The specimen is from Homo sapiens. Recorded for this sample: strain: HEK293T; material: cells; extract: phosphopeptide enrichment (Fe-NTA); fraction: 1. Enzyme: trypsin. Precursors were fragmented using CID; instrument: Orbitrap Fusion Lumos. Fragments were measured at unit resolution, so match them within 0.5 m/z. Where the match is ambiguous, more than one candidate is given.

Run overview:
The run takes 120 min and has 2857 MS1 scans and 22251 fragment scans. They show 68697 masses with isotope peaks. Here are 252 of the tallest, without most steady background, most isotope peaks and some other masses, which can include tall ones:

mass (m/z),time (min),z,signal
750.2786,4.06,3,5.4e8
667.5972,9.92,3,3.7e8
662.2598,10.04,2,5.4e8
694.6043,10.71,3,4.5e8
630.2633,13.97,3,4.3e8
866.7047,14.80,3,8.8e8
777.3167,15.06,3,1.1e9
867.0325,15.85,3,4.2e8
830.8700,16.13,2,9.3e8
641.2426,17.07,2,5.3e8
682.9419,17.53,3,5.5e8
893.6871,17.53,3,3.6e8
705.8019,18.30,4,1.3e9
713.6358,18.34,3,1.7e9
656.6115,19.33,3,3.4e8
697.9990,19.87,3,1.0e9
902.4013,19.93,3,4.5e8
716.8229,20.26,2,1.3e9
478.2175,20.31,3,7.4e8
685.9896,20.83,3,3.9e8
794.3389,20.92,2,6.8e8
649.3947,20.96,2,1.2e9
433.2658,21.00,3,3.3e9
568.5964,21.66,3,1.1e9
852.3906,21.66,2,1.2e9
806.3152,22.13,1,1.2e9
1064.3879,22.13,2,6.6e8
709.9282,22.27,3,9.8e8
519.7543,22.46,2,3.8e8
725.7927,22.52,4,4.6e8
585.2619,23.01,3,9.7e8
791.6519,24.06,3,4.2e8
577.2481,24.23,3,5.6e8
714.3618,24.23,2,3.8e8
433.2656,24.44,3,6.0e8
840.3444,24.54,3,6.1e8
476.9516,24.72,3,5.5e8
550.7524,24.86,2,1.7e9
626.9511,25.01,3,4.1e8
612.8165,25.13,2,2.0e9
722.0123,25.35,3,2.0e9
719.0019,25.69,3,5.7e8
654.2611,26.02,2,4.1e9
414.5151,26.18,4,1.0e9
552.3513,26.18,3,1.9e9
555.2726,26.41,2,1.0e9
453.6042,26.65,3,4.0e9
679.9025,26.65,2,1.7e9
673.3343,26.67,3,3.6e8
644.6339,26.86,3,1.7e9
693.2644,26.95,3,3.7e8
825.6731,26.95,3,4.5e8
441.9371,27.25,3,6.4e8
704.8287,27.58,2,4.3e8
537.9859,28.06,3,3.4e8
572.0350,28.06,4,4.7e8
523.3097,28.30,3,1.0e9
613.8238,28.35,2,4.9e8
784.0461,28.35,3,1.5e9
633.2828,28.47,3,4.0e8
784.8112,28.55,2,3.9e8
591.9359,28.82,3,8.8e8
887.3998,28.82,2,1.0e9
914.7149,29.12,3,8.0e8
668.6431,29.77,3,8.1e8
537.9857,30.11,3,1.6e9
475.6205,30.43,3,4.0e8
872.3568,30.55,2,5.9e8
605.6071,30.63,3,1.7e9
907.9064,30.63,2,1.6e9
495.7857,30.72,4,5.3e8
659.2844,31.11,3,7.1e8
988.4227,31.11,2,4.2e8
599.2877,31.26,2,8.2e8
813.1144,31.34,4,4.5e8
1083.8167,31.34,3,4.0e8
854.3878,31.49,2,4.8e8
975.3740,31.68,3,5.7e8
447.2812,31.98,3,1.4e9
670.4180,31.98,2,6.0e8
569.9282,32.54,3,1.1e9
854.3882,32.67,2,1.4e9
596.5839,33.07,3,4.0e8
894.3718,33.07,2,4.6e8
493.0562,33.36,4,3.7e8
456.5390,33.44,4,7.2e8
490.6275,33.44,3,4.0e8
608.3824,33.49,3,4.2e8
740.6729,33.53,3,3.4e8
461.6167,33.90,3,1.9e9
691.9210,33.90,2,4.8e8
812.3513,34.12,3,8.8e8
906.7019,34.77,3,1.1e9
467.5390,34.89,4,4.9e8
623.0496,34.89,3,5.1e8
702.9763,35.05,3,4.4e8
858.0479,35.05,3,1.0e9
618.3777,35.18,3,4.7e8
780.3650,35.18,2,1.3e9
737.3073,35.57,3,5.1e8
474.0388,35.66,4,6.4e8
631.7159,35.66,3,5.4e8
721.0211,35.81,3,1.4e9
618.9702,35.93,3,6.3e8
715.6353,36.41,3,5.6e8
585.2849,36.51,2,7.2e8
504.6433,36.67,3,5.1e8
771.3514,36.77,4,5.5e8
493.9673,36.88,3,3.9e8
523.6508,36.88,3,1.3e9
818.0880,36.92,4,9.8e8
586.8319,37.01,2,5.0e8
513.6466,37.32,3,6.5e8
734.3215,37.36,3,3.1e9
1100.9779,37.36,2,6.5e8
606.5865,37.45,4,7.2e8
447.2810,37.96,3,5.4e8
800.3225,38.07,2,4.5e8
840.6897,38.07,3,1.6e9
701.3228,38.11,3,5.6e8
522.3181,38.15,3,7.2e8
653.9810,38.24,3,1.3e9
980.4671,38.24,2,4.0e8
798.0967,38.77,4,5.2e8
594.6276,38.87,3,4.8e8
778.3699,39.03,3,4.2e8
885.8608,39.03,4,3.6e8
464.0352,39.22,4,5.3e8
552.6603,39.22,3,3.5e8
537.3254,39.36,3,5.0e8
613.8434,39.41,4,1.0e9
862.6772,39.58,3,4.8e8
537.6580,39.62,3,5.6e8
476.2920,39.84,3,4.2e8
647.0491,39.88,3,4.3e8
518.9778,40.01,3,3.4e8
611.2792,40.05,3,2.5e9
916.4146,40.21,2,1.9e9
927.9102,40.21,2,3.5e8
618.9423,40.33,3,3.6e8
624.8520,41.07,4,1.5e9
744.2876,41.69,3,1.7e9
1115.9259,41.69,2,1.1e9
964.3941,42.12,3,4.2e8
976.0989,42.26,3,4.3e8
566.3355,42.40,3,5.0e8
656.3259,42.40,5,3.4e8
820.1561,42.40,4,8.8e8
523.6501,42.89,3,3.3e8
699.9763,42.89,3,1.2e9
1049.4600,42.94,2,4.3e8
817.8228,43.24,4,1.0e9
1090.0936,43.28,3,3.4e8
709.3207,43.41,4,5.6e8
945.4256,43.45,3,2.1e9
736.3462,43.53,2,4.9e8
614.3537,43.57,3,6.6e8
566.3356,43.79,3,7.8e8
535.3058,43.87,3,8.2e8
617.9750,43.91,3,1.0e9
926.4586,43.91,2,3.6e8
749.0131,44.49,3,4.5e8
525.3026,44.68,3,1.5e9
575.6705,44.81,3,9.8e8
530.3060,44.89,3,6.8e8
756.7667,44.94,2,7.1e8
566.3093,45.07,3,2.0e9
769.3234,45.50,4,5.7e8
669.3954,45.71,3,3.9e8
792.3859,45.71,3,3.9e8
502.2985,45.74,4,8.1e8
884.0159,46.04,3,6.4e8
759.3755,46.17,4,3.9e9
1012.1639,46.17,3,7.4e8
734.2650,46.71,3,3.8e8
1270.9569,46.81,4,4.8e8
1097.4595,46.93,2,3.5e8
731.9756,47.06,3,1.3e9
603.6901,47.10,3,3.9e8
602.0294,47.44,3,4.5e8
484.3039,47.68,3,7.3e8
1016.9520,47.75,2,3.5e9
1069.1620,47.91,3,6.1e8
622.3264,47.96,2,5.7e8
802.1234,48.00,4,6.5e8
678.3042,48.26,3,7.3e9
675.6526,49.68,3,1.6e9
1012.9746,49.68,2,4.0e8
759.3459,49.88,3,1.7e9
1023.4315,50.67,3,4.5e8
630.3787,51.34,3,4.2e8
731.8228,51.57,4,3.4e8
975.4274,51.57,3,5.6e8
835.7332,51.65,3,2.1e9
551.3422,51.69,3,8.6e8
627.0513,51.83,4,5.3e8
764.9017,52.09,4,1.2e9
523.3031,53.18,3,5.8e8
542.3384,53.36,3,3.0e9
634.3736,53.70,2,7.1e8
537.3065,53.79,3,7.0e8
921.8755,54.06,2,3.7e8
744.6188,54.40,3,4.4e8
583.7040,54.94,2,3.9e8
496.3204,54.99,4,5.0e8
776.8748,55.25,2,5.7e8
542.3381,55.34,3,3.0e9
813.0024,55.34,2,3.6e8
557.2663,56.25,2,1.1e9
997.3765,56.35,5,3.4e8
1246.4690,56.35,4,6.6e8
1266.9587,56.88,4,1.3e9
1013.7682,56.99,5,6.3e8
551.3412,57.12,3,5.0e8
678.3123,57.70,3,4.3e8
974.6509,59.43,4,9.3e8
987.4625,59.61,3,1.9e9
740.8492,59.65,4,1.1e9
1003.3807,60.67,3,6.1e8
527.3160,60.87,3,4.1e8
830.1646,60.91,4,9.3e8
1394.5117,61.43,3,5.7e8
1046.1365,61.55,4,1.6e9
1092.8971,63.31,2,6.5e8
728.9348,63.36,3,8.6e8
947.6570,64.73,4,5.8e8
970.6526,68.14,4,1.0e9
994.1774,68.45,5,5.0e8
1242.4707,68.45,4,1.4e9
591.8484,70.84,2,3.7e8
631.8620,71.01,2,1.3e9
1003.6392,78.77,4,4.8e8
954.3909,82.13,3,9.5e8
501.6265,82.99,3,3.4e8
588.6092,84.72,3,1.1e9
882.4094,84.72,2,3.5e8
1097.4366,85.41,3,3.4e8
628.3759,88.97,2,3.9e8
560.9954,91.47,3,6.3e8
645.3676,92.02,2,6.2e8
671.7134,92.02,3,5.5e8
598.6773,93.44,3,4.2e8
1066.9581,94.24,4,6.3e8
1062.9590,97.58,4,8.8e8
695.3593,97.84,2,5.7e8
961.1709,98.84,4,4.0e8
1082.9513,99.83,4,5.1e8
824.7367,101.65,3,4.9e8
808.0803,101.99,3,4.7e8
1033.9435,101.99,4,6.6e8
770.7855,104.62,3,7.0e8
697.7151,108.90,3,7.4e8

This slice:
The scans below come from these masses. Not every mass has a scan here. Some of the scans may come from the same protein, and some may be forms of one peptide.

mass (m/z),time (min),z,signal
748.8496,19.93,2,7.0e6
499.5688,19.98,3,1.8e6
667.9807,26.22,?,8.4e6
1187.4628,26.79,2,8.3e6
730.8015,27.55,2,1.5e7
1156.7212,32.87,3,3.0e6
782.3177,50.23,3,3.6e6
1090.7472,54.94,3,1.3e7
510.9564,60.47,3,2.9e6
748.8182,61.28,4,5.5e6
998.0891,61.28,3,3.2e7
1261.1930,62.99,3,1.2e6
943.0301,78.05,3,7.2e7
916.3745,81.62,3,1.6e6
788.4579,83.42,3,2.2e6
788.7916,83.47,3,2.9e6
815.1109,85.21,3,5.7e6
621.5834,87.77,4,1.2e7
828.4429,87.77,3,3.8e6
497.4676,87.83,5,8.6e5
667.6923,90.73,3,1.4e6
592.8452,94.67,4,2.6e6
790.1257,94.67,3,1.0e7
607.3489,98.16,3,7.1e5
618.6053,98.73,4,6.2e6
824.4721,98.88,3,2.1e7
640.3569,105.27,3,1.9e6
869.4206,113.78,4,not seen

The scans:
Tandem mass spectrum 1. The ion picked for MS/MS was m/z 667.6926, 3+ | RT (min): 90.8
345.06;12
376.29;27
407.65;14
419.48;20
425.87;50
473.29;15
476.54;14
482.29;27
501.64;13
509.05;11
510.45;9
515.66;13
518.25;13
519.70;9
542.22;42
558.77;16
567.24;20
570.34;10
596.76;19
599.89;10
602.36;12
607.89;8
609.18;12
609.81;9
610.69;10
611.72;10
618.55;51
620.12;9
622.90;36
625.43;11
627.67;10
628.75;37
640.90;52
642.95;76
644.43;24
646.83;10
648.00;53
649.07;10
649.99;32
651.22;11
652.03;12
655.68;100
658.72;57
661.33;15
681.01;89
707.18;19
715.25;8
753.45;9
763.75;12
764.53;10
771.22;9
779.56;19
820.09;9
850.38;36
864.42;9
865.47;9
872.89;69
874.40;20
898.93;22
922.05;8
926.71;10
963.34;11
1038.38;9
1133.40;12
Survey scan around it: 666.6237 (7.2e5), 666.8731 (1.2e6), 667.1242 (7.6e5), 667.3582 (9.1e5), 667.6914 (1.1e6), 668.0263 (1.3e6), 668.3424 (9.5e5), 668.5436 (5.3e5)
Interpreted peaks: 425.87 is y8++ | 850.38 is b6 or y8 | 482.29 is y4 | 963.34 is b7 | 753.45 is y7 or b5 | 519.70 is y10++ | 1038.38 is y10
Assignment: [TMT6plex]-IVSGS[Phospho]PISTPSPSPLPR (prob. 0.65); or [TMT6plex]-IVS[Phospho]GSPISTPSPSPLPR (prob. 0.15)
From: YEATS domain-containing protein 2 (YEATS2, Q9ULM3)

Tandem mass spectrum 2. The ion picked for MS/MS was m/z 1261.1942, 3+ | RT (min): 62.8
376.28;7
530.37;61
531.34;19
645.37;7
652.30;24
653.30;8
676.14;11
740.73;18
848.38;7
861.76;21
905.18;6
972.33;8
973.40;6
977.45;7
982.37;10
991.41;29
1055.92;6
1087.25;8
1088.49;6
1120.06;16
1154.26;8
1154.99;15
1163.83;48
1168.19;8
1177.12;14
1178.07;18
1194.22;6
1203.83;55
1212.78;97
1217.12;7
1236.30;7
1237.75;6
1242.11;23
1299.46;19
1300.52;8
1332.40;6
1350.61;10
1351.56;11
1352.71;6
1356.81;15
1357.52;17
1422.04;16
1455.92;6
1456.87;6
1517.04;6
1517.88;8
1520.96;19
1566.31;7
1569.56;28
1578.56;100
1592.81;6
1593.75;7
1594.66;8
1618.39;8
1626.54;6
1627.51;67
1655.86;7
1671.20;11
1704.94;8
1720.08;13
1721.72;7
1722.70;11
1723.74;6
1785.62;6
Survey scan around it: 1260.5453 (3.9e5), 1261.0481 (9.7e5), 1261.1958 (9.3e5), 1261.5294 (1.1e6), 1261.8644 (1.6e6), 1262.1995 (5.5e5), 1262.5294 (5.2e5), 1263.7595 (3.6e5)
Interpreted peaks: 530.37 is y3 | 991.41 is b16++ | 1569.56 is b25++ | 652.30 is b4 | 861.76 is b13++ | 1299.46 is b21++ | 531.34 is y3 isotope | 740.73 is b11++ | 1356.81 is b22++ | 1177.12 is b19++ | 676.14 is b10++ | 1350.61 is b10 | 1168.19 is b19-H2O++ | 972.33 is y7-H3PO4 | 653.30 is b4 isotope | 645.37 is y4 | 1721.72 is b13 | 977.45 is b7 | 848.38 is b6 | 376.28 is y1 | 973.40 is y7-H3PO4 isotope | 1455.92 is b24-H3PO4++ | 905.18 is b14++ | 1592.81 is b12
Assignment: [TMT6plex]-DLGHPVEEEDELESGDQEDEDDES[Phospho]EDPGK[TMT6plex] (prob. 0.95); or [TMT6plex]-DLGHPVEEEDELES[Phospho]GDQEDEDDESEDPGK[TMT6plex] (prob. 0.05)
From: General vesicular transport factor p115 (USO1, O60763)

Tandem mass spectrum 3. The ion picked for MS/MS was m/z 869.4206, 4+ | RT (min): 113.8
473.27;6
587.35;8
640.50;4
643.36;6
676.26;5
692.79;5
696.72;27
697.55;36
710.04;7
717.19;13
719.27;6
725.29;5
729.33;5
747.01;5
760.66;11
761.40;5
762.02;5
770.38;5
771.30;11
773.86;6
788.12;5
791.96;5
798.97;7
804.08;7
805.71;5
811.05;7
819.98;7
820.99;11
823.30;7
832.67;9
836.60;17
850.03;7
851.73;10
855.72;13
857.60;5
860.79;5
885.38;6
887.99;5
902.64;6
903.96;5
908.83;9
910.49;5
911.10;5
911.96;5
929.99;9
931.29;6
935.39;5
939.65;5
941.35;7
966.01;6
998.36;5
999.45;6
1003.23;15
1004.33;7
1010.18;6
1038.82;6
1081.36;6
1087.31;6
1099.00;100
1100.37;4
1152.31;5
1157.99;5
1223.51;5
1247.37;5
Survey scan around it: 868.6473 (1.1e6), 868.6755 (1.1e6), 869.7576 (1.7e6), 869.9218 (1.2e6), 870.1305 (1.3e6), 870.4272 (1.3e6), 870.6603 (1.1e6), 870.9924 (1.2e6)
Interpreted peaks: 798.97 is y15-H3PO4++ | 885.38 is y7-H2O | 1157.99 is y21++
Assignment: [TMT6plex]-TDVSTAATLAGSSNQFGSSVLGQYISDFS[Phospho]VR (prob. 0.10); or [TMT6plex]-TDVSTAATLAGSSNQFGSSVLGQYIS[Phospho]DFSVR (prob. 0.10); or [TMT6plex]-TDVSTAATLAGSSNQFGS[Phospho]SVLGQYISDFSVR (prob. 0.10); or [TMT6plex]-TDVSTAATLAGSSNQFGSS[Phospho]VLGQYISDFSVR (prob. 0.05)
From: Metal transporter CNNM4 (CNNM4, Q6P4Q7), if the peptide is right

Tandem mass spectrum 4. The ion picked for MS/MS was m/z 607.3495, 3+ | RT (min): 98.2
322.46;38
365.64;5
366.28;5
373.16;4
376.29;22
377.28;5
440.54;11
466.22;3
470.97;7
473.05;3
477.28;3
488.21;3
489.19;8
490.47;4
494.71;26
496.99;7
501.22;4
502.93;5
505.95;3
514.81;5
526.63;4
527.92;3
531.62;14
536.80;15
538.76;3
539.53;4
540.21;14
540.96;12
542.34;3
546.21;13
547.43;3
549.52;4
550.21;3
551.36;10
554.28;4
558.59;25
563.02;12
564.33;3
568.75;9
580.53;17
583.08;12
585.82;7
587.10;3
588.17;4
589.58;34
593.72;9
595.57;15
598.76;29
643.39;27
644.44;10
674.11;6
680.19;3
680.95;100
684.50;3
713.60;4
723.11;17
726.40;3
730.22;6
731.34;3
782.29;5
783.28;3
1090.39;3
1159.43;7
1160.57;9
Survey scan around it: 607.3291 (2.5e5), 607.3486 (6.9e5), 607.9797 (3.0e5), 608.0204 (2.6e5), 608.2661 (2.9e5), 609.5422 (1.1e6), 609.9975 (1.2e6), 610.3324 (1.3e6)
Interpreted peaks: 322.46 is y4++ | 589.58 is b9++ | 643.39 is y4 | 376.29 is y1 | 723.11 is b12++ | 536.80 is b8-H2O++ | 540.21 is b9-H3PO4++ | 546.21 is y3 | 440.54 is b6++ or b7-H3PO4++ | 644.44 is y4 isotope | 377.28 is y1 isotope | 782.29 is b6-H3PO4 | 554.28 is y8++ | 1090.39 is b8
Assignment: [TMT6plex]-VSSPLS[Phospho]PLSPGIK[TMT6plex] (prob. 0.95)
From: CTTNBP2 N-terminal-like protein (CTTNBP2NL, Q9P2B4)

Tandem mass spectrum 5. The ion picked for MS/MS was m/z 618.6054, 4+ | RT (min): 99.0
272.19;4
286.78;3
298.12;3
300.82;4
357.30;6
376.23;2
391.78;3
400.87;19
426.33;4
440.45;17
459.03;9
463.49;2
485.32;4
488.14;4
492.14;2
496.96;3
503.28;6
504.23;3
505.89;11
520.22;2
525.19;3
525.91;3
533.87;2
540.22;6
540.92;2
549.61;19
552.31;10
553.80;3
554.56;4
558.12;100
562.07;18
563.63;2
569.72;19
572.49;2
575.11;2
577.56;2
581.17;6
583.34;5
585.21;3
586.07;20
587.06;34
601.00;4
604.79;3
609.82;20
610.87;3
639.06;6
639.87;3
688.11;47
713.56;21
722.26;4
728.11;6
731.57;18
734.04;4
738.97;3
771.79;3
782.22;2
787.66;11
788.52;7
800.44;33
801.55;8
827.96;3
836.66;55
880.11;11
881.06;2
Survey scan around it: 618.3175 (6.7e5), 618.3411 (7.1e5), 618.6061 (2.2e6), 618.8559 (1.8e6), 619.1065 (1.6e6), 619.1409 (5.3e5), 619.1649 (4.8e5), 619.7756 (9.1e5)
Interpreted peaks: 558.12 is y13+++ | 836.66 is y13++ | 688.11 is y10++ | 587.06 is y14+++ | 800.44 is b6 | 713.56 is b5 | 400.87 is b6++ | 549.61 is b9++ | 731.57 is y11++ | 562.07 is y8-H3PO4++ | 880.11 is y14++ | 787.66 is y13-H3PO4++ or y12++ | 459.03 is y10+++ | 801.55 is b6 isotope | 503.28 is b3 | 583.34 is y5 | 272.19 is y2 | 485.32 is b3-H2O | 504.23 is b3 isotope
Assignment: [TMT6plex]-VSSPLSPLSPGIK[TMT6plex]S[Phospho]PTIPR (prob. 0.95)
From: CTTNBP2 N-terminal-like protein (CTTNBP2NL, Q9P2B4)

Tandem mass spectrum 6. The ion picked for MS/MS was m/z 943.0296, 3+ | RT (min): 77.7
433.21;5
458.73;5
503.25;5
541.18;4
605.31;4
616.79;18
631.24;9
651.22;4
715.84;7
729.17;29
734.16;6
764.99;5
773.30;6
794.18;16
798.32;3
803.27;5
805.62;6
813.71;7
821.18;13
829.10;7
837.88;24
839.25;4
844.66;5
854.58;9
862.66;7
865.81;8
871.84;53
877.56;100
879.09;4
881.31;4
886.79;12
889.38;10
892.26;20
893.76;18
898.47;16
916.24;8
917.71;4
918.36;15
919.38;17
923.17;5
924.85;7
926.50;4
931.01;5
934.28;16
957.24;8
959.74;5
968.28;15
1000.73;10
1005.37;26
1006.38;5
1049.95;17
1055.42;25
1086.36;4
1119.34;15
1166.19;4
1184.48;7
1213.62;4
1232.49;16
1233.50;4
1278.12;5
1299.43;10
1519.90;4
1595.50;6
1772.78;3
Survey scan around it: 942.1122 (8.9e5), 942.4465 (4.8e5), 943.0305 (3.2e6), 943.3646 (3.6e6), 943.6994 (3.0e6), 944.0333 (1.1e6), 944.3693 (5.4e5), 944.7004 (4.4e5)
Interpreted peaks: 877.56 is b13-H2O++ | 729.17 is y5 | 1005.37 is b7 | 1055.42 is y7 | 837.88 is b13-H3PO4++ | 892.26 is y6 | 616.79 is b9++ | 919.38 is b14-H3PO4++ | 1049.95 is b15++ | 794.18 is y6-H3PO4 | 898.47 is y14-H3PO4++ | 934.28 is b6 | 1232.49 is b9 | 968.28 is b14++ | 1119.34 is b8 | 821.18 is b5 | 886.79 is b13++ | 1000.73 is b15-H3PO4++ | 1299.43 is y9 | 631.24 is y5-H3PO4 | 854.58 is y12++ | 916.24 is b6-H2O | 957.24 is y7-H3PO4 | 1184.48 is y8 | 715.84 is b11-H3PO4++ | 862.66 is y13-H3PO4++ | 1595.50 is y11 | 773.30 is b12-H3PO4++ | 734.16 is b4 | 805.62 is y12-H3PO4++ | 1006.38 is b7 isotope | 803.27 is b5-H2O | 764.99 is b11++ | 1278.12 is b19-H3PO4++ | 433.21 is y3 | 1213.62 is b18-H3PO4++ | 605.31 is b3 | 651.22 is b10-H3PO4++ | 1086.36 is y8-H3PO4 | 1233.50 is b9 isotope | 798.32 is y11++ | 1772.78 is b13
Assignment: [TMT6plex]-EMDESLANLS[Phospho]EDEYYS[Phospho]EEER (prob. 0.99)
From: Lysine-specific histone demethylase 1A (KDM1A, O60341)

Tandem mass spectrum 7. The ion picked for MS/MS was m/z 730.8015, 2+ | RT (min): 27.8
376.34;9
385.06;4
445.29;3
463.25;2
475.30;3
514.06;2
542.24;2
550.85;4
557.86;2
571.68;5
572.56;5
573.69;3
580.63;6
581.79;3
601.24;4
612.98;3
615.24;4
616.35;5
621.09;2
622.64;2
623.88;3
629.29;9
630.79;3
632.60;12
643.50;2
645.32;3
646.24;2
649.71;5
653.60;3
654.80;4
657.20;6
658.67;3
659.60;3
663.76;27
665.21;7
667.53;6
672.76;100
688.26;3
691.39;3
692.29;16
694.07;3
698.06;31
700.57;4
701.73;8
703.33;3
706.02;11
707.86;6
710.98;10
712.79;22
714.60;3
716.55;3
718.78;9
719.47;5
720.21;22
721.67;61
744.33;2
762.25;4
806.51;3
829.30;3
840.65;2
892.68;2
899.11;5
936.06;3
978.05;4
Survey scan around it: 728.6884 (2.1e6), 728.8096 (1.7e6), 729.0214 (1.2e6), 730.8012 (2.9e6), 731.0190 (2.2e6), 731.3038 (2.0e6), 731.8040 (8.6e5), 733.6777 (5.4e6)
Interpreted peaks: 721.67 is parent-H2O++ | 629.29 is a6 | 376.34 is y1 | 657.20 is b6 | 542.24 is b5 | 463.25 is y2
Assignment: [Acetyl]-SSPMPDC[Carbamidomethyl]T[Phospho]SK[TMT6plex] (prob. 0.30); or [Acetyl]-SSPMPDC[Carbamidomethyl]TS[Phospho]K[TMT6plex] (prob. 0.10)
From: Inhibitor of Bruton tyrosine kinase (IBTK, Q9P2D0), if the peptide is right

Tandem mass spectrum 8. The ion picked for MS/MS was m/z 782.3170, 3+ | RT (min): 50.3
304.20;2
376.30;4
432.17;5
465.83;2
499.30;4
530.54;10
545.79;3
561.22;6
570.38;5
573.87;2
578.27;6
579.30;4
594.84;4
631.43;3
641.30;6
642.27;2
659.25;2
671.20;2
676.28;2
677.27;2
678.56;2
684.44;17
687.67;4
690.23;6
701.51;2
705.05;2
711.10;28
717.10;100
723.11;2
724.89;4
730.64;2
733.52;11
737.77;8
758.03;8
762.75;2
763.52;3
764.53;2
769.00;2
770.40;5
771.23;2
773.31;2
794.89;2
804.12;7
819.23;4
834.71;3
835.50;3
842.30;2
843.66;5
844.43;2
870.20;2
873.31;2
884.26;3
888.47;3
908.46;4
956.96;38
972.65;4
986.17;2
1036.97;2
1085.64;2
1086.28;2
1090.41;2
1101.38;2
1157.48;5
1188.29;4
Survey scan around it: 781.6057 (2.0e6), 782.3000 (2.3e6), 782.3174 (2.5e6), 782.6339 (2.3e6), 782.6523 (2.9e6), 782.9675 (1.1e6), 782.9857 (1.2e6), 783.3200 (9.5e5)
Interpreted peaks: 956.96 is b15++ | 530.54 is b9-H3PO4++ | 561.22 is y4 | 690.23 is y5 | 641.30 is b5 | 432.17 is y3 | 1157.48 is b9 | 594.84 is y9++ | 908.46 is b15-H3PO4++ | 1188.29 is y9 | 687.67 is y11++ | 499.30 is b3 | 545.79 is y9-H3PO4++ | 631.43 is b11-H3PO4++ | 1090.41 is y9-H3PO4 | 1036.97 is b17-H3PO4++ | 304.20 is y2 | 642.27 is b5 isotope
Assignment: [TMT6plex]-GLVAAYS[Phospho]GESDS[Phospho]EEEQER (prob. 0.95)
From: Isoform 5 of RNA-binding protein 10 (RBM10, P98175-5) (or a close relative)

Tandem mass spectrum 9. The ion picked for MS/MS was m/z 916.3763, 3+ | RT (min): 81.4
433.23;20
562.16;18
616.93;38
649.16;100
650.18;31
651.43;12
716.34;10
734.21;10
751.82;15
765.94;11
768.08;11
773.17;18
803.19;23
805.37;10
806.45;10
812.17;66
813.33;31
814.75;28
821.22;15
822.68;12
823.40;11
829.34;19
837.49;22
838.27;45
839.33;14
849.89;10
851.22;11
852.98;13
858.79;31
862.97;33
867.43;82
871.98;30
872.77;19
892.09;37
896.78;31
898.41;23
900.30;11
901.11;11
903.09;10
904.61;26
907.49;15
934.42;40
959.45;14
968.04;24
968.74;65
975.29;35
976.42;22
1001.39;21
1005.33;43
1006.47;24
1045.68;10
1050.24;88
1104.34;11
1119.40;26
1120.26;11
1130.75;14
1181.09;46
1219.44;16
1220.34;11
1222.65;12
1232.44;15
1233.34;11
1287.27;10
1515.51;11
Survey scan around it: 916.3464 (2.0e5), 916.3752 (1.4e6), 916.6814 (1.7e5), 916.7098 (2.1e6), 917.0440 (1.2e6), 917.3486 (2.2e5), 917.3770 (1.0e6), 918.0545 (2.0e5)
Compared with scan 6, this peptide measures about 79.96 Da lighter. Recurring here: that scan's b5, b6, b7, b8, b9, b14++, b15++ and y3. Shifted by that mass: scan 6's y5 to 649.16, y6 to 812.17, y7 to 975.29, y8 to 1104.34, y9 to 1219.44.
Interpreted peaks: 649.16 is y5 | 1050.24 is b15++ | 812.17 is y6 | 968.74 is b14++ | 838.27 is b13-H3PO4++ | 1005.33 is b7 | 934.42 is b6 | 975.29 is y7 | 813.33 is y6 isotope | 650.18 is y5 isotope | 871.98 is y13++ | 814.75 is y12++ | 1119.40 is b8 | 1006.47 is b7 isotope | 803.19 is b5-H2O | 898.41 is y14-H2O++ | 976.42 is y7 isotope | 433.23 is y3 | 562.16 is y4 | 773.17 is b12-H3PO4++ | 1219.44 is y9 | 1232.44 is b9 | 821.22 is b5 | 907.49 is y14++ | 959.45 is b14-H2O++ | 1222.65 is b18++ | 822.68 is y13-H3PO4++ or b12++ | 651.43 is b10-H3PO4++ | 765.94 is y12-H3PO4++ | 1120.26 is b8 isotope | 1233.34 is b9 isotope | 1104.34 is y8 | 1515.51 is y11 | 1220.34 is y9 isotope | 734.21 is b4
Assignment: [TMT6plex]-EMDESLANLS[Phospho]EDEYYSEEER (prob. 0.99)
From: Lysine-specific histone demethylase 1A (KDM1A, O60341)

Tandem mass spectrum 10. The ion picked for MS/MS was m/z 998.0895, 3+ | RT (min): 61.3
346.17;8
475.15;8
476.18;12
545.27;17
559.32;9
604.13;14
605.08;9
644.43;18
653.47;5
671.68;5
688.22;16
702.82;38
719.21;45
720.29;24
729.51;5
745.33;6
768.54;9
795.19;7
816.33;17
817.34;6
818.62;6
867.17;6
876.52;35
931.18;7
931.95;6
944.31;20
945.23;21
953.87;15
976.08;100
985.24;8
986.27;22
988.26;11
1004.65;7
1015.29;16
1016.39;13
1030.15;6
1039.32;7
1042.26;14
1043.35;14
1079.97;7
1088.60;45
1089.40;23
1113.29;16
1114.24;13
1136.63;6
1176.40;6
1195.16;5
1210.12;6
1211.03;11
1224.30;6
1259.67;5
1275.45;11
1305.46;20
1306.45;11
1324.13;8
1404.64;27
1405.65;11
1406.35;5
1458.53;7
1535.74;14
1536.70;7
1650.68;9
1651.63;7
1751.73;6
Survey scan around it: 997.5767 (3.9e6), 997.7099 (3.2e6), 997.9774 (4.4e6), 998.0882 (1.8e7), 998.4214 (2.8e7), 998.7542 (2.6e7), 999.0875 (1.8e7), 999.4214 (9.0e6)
Interpreted peaks: 976.08 is b17++ | 719.21 is y6 | 1088.60 is b20-H3PO4++ or y20++ | 702.82 is b12++ | 876.52 is b15++ | 1404.64 is b12 | 720.29 is y6 isotope | 944.31 is y9-H3PO4 | 1305.46 is b11 | 816.33 is b6 | 545.27 is b9++ | 688.22 is b4 | 1015.29 is y10-H3PO4 | 1113.29 is y10 | 953.87 is y18-H3PO4++ | 1042.26 is y9 | 1535.74 is b13 | 604.13 is y5 | 1114.24 is y10 isotope | 1405.65 is b12 isotope | 1275.45 is y25-H3PO4++ or b23-H3PO4++ | 1306.45 is b11 isotope | 988.26 is b8 | 1211.03 is b22-H3PO4++ | 559.32 is b3 | 1650.68 is b14 | 768.54 is b13++ | 985.24 is y8 | 1324.13 is b23++ | 475.15 is y4 | 346.17 is y3 | 1536.70 is b13 isotope | 1079.97 is y20-H2O++ | 1651.63 is b14 isotope | 817.34 is b6 isotope | 1176.40 is b10 | 1224.30 is y11-NH3 | 1751.73 is b15 | 745.33 is b5 | 1195.16 is b21++ | 729.51 is y13++ | 671.68 is y12++ | 1259.67 is b22++
Assignment: [TMT6plex]-DTLEGAGDTSEVMDTQAGS[Phospho]VDEENGR (prob. 0.99)
From: Set1/Ash2 histone methyltransferase complex subunit ASH2 (ASH2L, Q9UBL3)

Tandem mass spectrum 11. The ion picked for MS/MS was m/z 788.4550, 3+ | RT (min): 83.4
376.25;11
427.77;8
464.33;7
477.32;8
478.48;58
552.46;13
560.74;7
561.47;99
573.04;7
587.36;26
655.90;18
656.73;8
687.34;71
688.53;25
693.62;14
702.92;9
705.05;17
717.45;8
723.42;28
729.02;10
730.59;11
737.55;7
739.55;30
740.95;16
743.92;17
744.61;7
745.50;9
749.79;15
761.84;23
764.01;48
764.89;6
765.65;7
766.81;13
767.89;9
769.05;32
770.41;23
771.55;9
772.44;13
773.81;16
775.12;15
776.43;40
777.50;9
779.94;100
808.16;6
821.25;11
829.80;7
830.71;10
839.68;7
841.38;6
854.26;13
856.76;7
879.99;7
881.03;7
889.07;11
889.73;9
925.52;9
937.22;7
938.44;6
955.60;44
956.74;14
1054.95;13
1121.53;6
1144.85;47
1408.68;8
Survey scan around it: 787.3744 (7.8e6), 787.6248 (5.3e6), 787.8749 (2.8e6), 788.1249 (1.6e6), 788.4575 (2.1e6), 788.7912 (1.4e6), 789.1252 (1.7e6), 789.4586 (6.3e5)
Interpreted peaks: 561.47 is b7-H3PO4++ | 687.34 is y4 | 478.48 is b5++ | 1144.85 is y9 | 955.60 is b5 | 739.55 is b11-H3PO4++ | 723.42 is b3-H2O | 587.36 is b1 | 688.53 is y4 isotope | 770.41 is y5-H2O | 705.05 is y11++ | 693.62 is b9-H2O++ | 956.74 is b5 isotope | 889.07 is y15++ | 376.25 is y1 | 729.02 is b10-H2O++ | 889.73 is y6 | 771.55 is y5-H2O isotope | 427.77 is b4++ | 1408.68 is y11 | 477.32 is y2 | 573.04 is y9++ | 879.99 is y15-H2O++ | 829.80 is b12-H2O++ | 1121.53 is b7-H3PO4
Assignment: [TMT6plex]-K[TMT6plex]PGLTPS[Phospho]PSATTPLTK[TMT6plex] (prob. 0.98)
From: CTTNBP2 N-terminal-like protein (CTTNBP2NL, Q9P2B4)

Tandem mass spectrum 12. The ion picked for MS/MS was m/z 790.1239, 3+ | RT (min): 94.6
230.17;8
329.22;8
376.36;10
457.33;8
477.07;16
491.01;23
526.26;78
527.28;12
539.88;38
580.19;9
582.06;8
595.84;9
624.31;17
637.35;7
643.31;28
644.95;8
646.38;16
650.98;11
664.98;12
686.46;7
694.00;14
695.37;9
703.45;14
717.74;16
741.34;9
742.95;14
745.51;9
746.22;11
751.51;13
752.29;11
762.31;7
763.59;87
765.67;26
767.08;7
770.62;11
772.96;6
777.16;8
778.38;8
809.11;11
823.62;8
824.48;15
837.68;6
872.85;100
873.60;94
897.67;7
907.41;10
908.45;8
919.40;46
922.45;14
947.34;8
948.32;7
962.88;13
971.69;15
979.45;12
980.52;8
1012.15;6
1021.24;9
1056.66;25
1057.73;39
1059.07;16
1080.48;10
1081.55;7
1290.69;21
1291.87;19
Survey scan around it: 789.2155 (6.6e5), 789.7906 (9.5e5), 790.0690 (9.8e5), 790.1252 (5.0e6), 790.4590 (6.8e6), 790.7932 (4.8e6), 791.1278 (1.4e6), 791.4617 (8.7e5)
Interpreted peaks: 872.85 is b13++ or y13++ | 526.26 is b3-H3PO4 | 539.88 is b5++ | 491.01 is b5-H3PO4++ | 1290.69 is y11 | 1291.87 is y11 isotope | 624.31 is y3 | 646.38 is b8-H3PO4++ or y11++ | 824.48 is y12++ or b13-H3PO4++ | 971.69 is y15-H3PO4++ | 703.45 is b10-H3PO4++ | 922.45 is y7 | 979.45 is y8 | 527.28 is b3-H3PO4 isotope | 809.11 is b11++ | 1080.48 is y9 | 595.84 is b7-H3PO4++ | 695.37 is y4 | 644.95 is b7++ | 329.22 is b1 | 457.33 is b2 | 897.67 is b14-H3PO4++ | 686.46 is b8-H2O++ | 1081.55 is y9 isotope | 837.68 is b12++
Assignment: [TMT6plex]-VQS[Phospho]PK[TMT6plex]PITGGLGAFTK[TMT6plex] (prob. 0.99)
From: YEATS domain-containing protein 2 (YEATS2, Q9ULM3)

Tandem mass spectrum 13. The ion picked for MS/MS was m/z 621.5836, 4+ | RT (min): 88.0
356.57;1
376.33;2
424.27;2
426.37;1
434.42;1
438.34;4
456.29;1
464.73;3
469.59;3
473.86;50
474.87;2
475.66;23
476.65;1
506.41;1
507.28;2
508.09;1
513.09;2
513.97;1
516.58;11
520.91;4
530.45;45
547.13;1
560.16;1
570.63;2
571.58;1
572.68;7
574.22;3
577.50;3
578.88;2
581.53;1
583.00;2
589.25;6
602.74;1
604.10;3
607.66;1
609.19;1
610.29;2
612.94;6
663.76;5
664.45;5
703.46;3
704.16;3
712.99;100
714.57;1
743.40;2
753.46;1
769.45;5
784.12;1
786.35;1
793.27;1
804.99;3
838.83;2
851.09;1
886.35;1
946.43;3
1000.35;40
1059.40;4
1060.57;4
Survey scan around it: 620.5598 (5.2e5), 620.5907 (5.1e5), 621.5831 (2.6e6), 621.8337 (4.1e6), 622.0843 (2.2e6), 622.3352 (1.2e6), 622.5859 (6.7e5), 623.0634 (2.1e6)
Interpreted peaks: 712.99 is y10++ | 473.86 is b6++ | 530.45 is b7++ | 475.66 is y10+++ | 769.45 is y11++ | 438.34 is b5++ | 1059.40 is b7 | 804.99 is y12++ | 946.43 is b6 | 574.22 is y3
Assignment: [TMT6plex]-HTPFYALPSSLERT[Phospho]PTK[TMT6plex] (prob. 0.85); or [TMT6plex]-HTPFYALPSS[Phospho]LERTPTK[TMT6plex] (prob. 0.05)
From: YEATS domain-containing protein 2 (YEATS2, Q9ULM3)

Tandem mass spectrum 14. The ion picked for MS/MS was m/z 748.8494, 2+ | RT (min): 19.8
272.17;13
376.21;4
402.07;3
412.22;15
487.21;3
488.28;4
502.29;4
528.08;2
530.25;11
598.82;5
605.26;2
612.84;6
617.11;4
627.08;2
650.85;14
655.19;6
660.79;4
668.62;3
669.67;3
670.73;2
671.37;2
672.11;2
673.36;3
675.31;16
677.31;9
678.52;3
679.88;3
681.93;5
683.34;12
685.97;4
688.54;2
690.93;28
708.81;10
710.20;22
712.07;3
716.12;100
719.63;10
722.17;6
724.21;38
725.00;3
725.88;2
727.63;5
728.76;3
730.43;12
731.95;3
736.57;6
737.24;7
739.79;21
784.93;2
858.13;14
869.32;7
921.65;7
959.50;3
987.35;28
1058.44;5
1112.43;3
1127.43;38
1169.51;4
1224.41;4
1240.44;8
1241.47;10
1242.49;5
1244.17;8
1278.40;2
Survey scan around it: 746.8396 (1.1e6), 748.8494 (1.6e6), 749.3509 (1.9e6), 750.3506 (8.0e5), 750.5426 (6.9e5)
Interpreted peaks: 1127.43 is b10-H3PO4 | 987.35 is b8 | 739.79 is parent-H2O++ | 412.22 is y4-H3PO4 | 272.17 is y2 | 730.43 is b6 | 530.25 is b4 | 869.32 is y8-H3PO4 | 1058.44 is b9 | 1224.41 is b11-H3PO4 | 502.29 is a4 | 1112.43 is y11-H3PO4 | 959.50 is a8
Assignment: [TMT6plex]-GGGESLQEAS[Phospho]PR (prob. 0.99)
From: Isoform 5 of RNA-binding protein 10 (RBM10, P98175-5)

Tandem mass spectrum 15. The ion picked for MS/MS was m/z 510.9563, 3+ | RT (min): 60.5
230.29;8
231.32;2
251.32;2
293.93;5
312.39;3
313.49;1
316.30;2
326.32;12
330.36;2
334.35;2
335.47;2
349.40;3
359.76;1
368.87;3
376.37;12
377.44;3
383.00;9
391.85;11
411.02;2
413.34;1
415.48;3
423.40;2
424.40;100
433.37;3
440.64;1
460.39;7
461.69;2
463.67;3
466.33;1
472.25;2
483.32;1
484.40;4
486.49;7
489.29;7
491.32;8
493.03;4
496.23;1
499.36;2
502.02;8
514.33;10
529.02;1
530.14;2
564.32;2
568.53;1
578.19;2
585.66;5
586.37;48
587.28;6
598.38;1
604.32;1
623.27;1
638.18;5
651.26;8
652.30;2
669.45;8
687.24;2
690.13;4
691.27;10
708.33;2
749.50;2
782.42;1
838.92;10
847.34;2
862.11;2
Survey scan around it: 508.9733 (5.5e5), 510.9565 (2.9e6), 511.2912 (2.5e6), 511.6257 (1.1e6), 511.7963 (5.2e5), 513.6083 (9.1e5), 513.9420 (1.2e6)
Interpreted peaks: 424.40 is b5-H3PO4++ | 586.37 is y3 | 326.32 is b3++ | 376.37 is y1 | 391.85 is y5-H3PO4++ | 514.33 is b2 | 383.00 is b4++ | 669.45 is y4-H3PO4 | 651.26 is b3 | 460.39 is y6-H3PO4++ | 489.29 is y2 | 587.28 is y3 isotope | 377.44 is y1 isotope | 847.34 is b5-H3PO4 | 335.47 is y4-H3PO4++ | 652.30 is b3 isotope
Assignment: [TMT6plex]-FHHLT[Phospho]PLK[TMT6plex] (prob. 0.99)
From: YEATS domain-containing protein 2 (YEATS2, Q9ULM3)

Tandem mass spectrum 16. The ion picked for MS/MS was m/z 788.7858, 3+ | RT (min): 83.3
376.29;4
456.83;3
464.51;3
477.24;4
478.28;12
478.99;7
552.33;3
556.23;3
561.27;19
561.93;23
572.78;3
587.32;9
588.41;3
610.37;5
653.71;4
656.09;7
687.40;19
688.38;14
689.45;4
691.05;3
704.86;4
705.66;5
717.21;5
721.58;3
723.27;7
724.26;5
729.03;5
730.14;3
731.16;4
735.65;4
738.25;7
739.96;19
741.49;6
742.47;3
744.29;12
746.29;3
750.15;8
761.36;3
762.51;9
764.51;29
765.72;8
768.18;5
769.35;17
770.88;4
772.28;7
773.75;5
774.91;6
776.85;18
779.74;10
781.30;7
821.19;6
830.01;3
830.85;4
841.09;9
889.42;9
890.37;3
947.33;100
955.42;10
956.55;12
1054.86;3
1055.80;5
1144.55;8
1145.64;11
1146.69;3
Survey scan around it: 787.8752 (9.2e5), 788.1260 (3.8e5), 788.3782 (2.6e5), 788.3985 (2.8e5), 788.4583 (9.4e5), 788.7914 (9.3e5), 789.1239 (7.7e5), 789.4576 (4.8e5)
Interpreted peaks: 687.40 is y4 | 561.27 is b7-H3PO4++ | 478.28 is b5++ | 955.42 is b5 | 587.32 is b1 | 889.42 is y6 | 1144.55 is y9 | 741.49 is b3 | 704.86 is y11++ | 376.29 is y1 | 477.24 is y2 | 588.41 is b1 isotope | 572.78 is y9++ | 890.37 is y6 isotope | 742.47 is b3 isotope
Assignment: [TMT6plex]-K[TMT6plex]PGLTPS[Phospho]PSATTPLTK[TMT6plex] at M+1 (prob. 0.98)
From: CTTNBP2 N-terminal-like protein (CTTNBP2NL, Q9P2B4)

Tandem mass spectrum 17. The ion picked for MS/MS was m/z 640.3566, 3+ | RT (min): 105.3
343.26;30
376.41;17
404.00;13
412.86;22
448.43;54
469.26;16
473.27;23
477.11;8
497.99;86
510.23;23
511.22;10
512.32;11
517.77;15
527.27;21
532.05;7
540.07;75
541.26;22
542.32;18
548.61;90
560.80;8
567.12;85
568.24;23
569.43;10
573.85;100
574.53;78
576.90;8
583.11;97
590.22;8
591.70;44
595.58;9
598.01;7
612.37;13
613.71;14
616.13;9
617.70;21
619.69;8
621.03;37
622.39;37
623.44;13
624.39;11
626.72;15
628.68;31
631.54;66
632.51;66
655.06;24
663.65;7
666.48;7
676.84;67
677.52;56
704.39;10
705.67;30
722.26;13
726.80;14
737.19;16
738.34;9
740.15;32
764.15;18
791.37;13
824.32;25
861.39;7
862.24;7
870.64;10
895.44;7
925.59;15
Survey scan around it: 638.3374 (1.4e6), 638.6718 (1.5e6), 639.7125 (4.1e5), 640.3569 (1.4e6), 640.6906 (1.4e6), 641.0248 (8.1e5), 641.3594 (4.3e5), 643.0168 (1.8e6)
Interpreted peaks: 583.11 is b10-H2O++ | 548.61 is b9++ or y11++ | 497.99 is b8++ | 567.12 is y5 | 676.84 is b12++ | 632.51 is b11-H2O++ | 591.70 is b10++ | 343.26 is y3 or b1 | 705.67 is b13++ | 824.32 is y8 | 568.24 is y5 isotope | 510.23 is y4 | 469.26 is y5-H3PO4 | 737.19 is y7 | 925.59 is y9 | 738.34 is y7 isotope | 895.44 is b7
Assignment: [TMT6plex]-IPAVTLAVTSVAGS[Phospho]PAR (prob. 0.99)
From: Microtubule cross-linking factor 1 (MTCL1, Q9Y4B5)

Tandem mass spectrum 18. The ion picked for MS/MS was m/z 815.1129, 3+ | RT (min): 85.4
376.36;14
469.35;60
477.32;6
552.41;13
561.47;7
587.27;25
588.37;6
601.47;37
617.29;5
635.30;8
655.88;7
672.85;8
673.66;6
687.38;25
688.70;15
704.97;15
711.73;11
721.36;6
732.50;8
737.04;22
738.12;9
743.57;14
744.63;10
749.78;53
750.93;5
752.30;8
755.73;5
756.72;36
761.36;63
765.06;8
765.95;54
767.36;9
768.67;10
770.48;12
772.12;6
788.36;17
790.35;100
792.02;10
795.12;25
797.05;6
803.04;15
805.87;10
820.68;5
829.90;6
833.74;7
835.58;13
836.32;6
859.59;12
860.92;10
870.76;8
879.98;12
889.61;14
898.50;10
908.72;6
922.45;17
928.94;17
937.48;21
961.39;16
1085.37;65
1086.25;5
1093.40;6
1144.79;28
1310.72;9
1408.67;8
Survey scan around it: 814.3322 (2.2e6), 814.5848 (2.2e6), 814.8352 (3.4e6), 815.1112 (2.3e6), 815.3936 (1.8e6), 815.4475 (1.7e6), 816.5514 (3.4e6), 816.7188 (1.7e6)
Against scan 11, this peptide measures about 79.97 Da heavier. The peaks in common include scan 11's b1, y1, y2, y4, y6, y9, y11 and y11++. Shifted by that mass, divided by the ion's charge: that scan's y15++ to 928.94.
Interpreted peaks: 469.35 is b5-H3PO4++ | 601.47 is b7-H3PO4++ | 1144.79 is y9 | 587.27 is b1 | 687.38 is y4 | 937.48 is b5-H3PO4 | 788.36 is y5 | 928.94 is y15++ | 803.04 is y13-H3PO4++ | 704.97 is y11++ | 889.61 is y6 | 376.36 is y1 | 879.98 is y15-H3PO4++ | 770.48 is y5-H2O | 1310.72 is y11-H3PO4 | 1408.67 is y11 | 655.88 is y11-H3PO4++ | 588.37 is b1 isotope | 477.32 is y2 | 829.90 is b12-H3PO4++
Assignment: [TMT6plex]-K[TMT6plex]PGLT[Phospho]PS[Phospho]PSATTPLTK[TMT6plex] (prob. 0.80); or [TMT6plex]-K[TMT6plex]PGLT[Phospho]PSPSATT[Phospho]PLTK[TMT6plex] (prob. 0.10); or [TMT6plex]-K[TMT6plex]PGLT[Phospho]PSPS[Phospho]ATTPLTK[TMT6plex] (prob. 0.05)
From: CTTNBP2 N-terminal-like protein (CTTNBP2NL, Q9P2B4)

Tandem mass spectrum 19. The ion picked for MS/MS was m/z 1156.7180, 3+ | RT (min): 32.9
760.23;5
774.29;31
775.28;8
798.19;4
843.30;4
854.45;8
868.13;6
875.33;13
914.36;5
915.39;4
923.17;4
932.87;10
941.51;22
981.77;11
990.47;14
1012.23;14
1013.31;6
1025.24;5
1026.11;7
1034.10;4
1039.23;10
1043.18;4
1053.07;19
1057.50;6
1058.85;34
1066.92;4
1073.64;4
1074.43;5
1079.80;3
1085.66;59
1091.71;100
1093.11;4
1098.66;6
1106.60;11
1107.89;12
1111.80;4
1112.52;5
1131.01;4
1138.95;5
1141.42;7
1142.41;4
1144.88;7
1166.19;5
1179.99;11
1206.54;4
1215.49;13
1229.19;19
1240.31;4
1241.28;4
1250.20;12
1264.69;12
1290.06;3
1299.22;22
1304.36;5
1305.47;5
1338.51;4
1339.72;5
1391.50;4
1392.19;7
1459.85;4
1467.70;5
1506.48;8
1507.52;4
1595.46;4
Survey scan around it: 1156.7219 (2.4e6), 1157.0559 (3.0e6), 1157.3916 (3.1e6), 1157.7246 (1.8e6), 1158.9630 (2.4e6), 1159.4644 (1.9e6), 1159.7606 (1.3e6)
Interpreted peaks: 774.29 is y7 | 941.51 is y8 | 1299.22 is b19-H3PO4++ | 1229.19 is b17++ | 990.47 is b14-H3PO4++ | 1012.23 is y9 | 1215.49 is b18-H3PO4++ | 875.33 is b5 | 1264.69 is b18++ | 981.77 is b13++ | 1179.99 is b17-H3PO4++ | 1039.23 is b14++ | 932.87 is b13-H3PO4++ | 1506.48 is y13 | 775.28 is y7 isotope | 1141.42 is y10 | 1013.31 is y9 isotope | 914.36 is y9-H3PO4 | 1305.47 is y11 isotope | 760.23 is b4 | 1304.36 is y11 | 1206.54 is y11-H3PO4 | 1507.52 is y13 isotope | 843.30 is y8-H3PO4 | 1391.50 is y12 | 1142.41 is y10 isotope | 798.19 is b10++ | 1595.46 is b10 | 1240.31 is b8-H3PO4 | 1241.28 is b8-H3PO4 isotope | 915.39 is y9-H3PO4 isotope
Assignment: [TMT6plex]-HDYDDS[Phospho]S[Phospho]EEQS[Phospho]AEDSYEAS[Phospho]PGSETQR (prob. 0.65); or [TMT6plex]-HDYDDS[Phospho]S[Phospho]EEQS[Phospho]AEDSYEASPGS[Phospho]ETQR (prob. 0.15); or [TMT6plex]-HDYDDS[Phospho]S[Phospho]EEQS[Phospho]AEDSYEASPGSET[Phospho]QR (prob. 0.05)
From: Isoform 5 of RNA-binding protein 10 (RBM10, P98175-5) (or a close relative)

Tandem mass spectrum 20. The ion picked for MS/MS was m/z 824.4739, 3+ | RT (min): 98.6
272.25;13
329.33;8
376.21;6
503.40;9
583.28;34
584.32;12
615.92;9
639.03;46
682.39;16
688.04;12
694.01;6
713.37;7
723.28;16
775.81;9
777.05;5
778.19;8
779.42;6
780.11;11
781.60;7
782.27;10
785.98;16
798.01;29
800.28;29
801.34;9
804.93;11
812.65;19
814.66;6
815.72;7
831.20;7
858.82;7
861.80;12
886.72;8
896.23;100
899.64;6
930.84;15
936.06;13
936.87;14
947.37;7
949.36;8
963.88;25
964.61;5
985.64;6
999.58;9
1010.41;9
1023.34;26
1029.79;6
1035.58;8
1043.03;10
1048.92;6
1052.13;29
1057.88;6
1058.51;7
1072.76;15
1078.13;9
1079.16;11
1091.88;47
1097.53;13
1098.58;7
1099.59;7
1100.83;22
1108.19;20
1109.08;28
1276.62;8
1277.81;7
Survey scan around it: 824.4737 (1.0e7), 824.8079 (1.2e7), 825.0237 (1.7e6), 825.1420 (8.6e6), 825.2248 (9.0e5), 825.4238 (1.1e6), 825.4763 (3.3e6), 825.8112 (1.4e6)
Same neutral mass as scan 5, at another charge and at about the same time. Recurring here: scan 5's b3, b5, b6, y2, y5 and y10++.
Interpreted peaks: 896.23 is b14-H3PO4++ | 1091.88 is b17-H2O++ | 639.03 is y10-H3PO4++ or y9++ | 583.28 is y5 | 800.28 is b6 | 1023.34 is y18-H3PO4++ | 1100.83 is b17++ | 1097.53 is b9 | 936.06 is b14-H2O++ or y16-H3PO4++ | 272.25 is y2 | 861.80 is b13++ | 688.04 is y10++ | 584.32 is y5 isotope | 801.34 is b6 isotope | 503.40 is b3 | 1010.41 is b8 | 1276.62 is y10-H3PO4 | 329.33 is b1 | 713.37 is b5 | 1098.58 is b9 isotope | 831.20 is y14-H3PO4++
Assignment: [TMT6plex]-VSSPLSPLSPGIK[TMT6plex]S[Phospho]PTIPR (prob. 0.98)
From: CTTNBP2 N-terminal-like protein (CTTNBP2NL, Q9P2B4)

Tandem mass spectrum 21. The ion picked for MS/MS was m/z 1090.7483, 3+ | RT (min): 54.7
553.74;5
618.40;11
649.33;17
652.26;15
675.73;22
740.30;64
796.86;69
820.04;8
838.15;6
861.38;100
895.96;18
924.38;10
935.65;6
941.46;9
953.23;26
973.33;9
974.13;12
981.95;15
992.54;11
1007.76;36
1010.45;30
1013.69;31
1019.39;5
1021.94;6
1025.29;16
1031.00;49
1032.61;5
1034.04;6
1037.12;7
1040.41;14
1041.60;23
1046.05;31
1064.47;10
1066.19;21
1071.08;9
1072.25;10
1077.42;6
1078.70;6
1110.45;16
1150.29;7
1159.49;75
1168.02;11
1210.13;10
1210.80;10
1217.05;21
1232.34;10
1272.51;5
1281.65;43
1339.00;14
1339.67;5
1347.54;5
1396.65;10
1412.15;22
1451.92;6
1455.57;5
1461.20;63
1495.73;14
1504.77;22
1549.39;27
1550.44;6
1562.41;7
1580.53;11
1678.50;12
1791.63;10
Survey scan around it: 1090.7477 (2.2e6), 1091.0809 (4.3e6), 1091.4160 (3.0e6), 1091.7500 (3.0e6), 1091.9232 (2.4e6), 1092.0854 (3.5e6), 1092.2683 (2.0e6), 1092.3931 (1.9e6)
Relative to scan 2, the neutral mass is about 511.34 Da lighter. Shared peaks include that scan's b4, b10++, b11++ and b13++.
Interpreted peaks: 861.38 is b13++ | 1159.49 is b18++ | 796.86 is b12++ | 740.30 is b11++ | 1461.20 is b23++ | 1031.00 is b16++ | 1281.65 is b20++ | 1046.05 is b17-H3PO4++ | 1549.39 is y13 | 953.23 is y8 | 1412.15 is b23-H3PO4++ | 675.73 is b10++ | 1504.77 is b24++ | 1217.05 is b19++ | 895.96 is b14-H3PO4++ | 1110.45 is b18-H3PO4++ | 981.95 is b16-H3PO4++ | 652.26 is b4 | 1339.00 is b21++ | 1495.73 is b24-H2O++ | 1678.50 is y14 | 1580.53 is y14-H3PO4 | 1168.02 is b19-H3PO4++ | 618.40 is b9++ | 924.38 is b15-H3PO4++ | 1210.13 is y10 | 1396.65 is b22++ | 1791.63 is y15 | 973.33 is b15++ | 1451.92 is b23-H2O++ | 838.15 is y7 | 1021.94 is b16-H2O++ | 1550.44 is y13 isotope | 553.74 is b8++ | 1347.54 is b22-H3PO4++ | 1272.51 is b20-H2O++ | 1455.57 is b24-H3PO4++
Assignment: [TMT6plex]-DLGHPVEEEDELES[Phospho]GDQEDEDDESED (prob. 0.99)
From: General vesicular transport factor p115 (USO1, O60763)

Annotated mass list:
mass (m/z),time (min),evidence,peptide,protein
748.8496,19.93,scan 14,[TMT6plex]-GGGESLQEAS[Phospho]PR,RBM10
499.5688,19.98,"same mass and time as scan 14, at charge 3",[TMT6plex]-GGGESLQEAS[Phospho]PR,RBM10
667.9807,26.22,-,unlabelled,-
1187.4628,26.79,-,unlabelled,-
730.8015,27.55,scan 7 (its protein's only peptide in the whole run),[Acetyl]-SSPMPDC[Carbamidomethyl]T[Phospho]SK[TMT6plex] (only a guess),"IBTK, if the peptide is right (rests on one peptide)"
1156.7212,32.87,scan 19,[TMT6plex]-HDYDDS[Phospho]S[Phospho]EEQS[Phospho]AEDSYEAS[Phospho]PGSETQR (site uncertain),RBM10 (or a close relative)
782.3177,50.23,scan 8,[TMT6plex]-GLVAAYS[Phospho]GESDS[Phospho]EEEQER,RBM10 (or a close relative)
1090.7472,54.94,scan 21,[TMT6plex]-DLGHPVEEEDELES[Phospho]GDQEDEDDESED,USO1
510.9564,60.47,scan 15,[TMT6plex]-FHHLT[Phospho]PLK[TMT6plex],YEATS2
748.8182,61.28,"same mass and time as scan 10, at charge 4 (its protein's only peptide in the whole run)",[TMT6plex]-DTLEGAGDTSEVMDTQAGS[Phospho]VDEENGR,ASH2L (rests on one peptide)
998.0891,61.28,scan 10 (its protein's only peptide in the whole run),[TMT6plex]-DTLEGAGDTSEVMDTQAGS[Phospho]VDEENGR,ASH2L (rests on one peptide)
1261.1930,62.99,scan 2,[TMT6plex]-DLGHPVEEEDELESGDQEDEDDES[Phospho]EDPGK[TMT6plex] (site uncertain),USO1
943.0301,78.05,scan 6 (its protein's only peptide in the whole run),[TMT6plex]-EMDESLANLS[Phospho]EDEYYS[Phospho]EEER,KDM1A (rests on one peptide)
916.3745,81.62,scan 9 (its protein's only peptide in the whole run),[TMT6plex]-EMDESLANLS[Phospho]EDEYYSEEER,KDM1A (rests on one peptide)
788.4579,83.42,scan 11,[TMT6plex]-K[TMT6plex]PGLTPS[Phospho]PSATTPLTK[TMT6plex],CTTNBP2NL
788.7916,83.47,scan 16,[TMT6plex]-K[TMT6plex]PGLTPS[Phospho]PSATTPLTK[TMT6plex] at M+1,CTTNBP2NL
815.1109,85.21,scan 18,[TMT6plex]-K[TMT6plex]PGLT[Phospho]PS[Phospho]PSATTPLTK[TMT6plex] (site uncertain),CTTNBP2NL
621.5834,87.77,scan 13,[TMT6plex]-HTPFYALPSSLERT[Phospho]PTK[TMT6plex] (site uncertain),YEATS2
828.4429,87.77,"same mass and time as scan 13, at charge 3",[TMT6plex]-HTPFYALPSSLERT[Phospho]PTK[TMT6plex] (site uncertain),YEATS2
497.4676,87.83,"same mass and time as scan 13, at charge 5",[TMT6plex]-HTPFYALPSSLERT[Phospho]PTK[TMT6plex] (site uncertain),YEATS2
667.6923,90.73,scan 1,[TMT6plex]-IVSGS[Phospho]PISTPSPSPLPR (site uncertain),YEATS2
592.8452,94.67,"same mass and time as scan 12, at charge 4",[TMT6plex]-VQS[Phospho]PK[TMT6plex]PITGGLGAFTK[TMT6plex],YEATS2
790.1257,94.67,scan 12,[TMT6plex]-VQS[Phospho]PK[TMT6plex]PITGGLGAFTK[TMT6plex],YEATS2
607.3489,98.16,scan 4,[TMT6plex]-VSSPLS[Phospho]PLSPGIK[TMT6plex],CTTNBP2NL
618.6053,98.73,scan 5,[TMT6plex]-VSSPLSPLSPGIK[TMT6plex]S[Phospho]PTIPR,CTTNBP2NL
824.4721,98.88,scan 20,[TMT6plex]-VSSPLSPLSPGIK[TMT6plex]S[Phospho]PTIPR,CTTNBP2NL
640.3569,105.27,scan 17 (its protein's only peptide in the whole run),[TMT6plex]-IPAVTLAVTSVAGS[Phospho]PAR,MTCL1 (rests on one peptide)
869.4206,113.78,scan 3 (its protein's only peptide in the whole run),[TMT6plex]-TDVSTAATLAGSSNQFGSSVLGQYISDFS[Phospho]VR (only a guess),"CNNM4, if the peptide is right (rests on one peptide)"

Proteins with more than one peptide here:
- Scans 1, 12, 13 and 15: 4 peptides of YEATS domain-containing protein 2 (YEATS2, Q9ULM3). These scans cover residues 394-410, 461-477, 573-588 and 1215-1222 of its 1422 residues.
- Scans 2 and 21: 2 peptides of General vesicular transport factor p115 (USO1, O60763). These scans cover residues 929-957 of its 962 residues.
- Scans 4, 5, 11, 16, 18 and 20: 3 peptides of CTTNBP2 N-terminal-like protein (CTTNBP2NL, Q9P2B4). These scans cover residues 555-573 and 586-601 of its 639 residues.
- Scans 8, 14 and 19: 3 peptides of Isoform 5 of RNA-binding protein 10 (RBM10, P98175-5). These scans cover residues 21-32, 120-145 and 792-809 of its 995 residues. 2 of the peptides could also come from a close relative.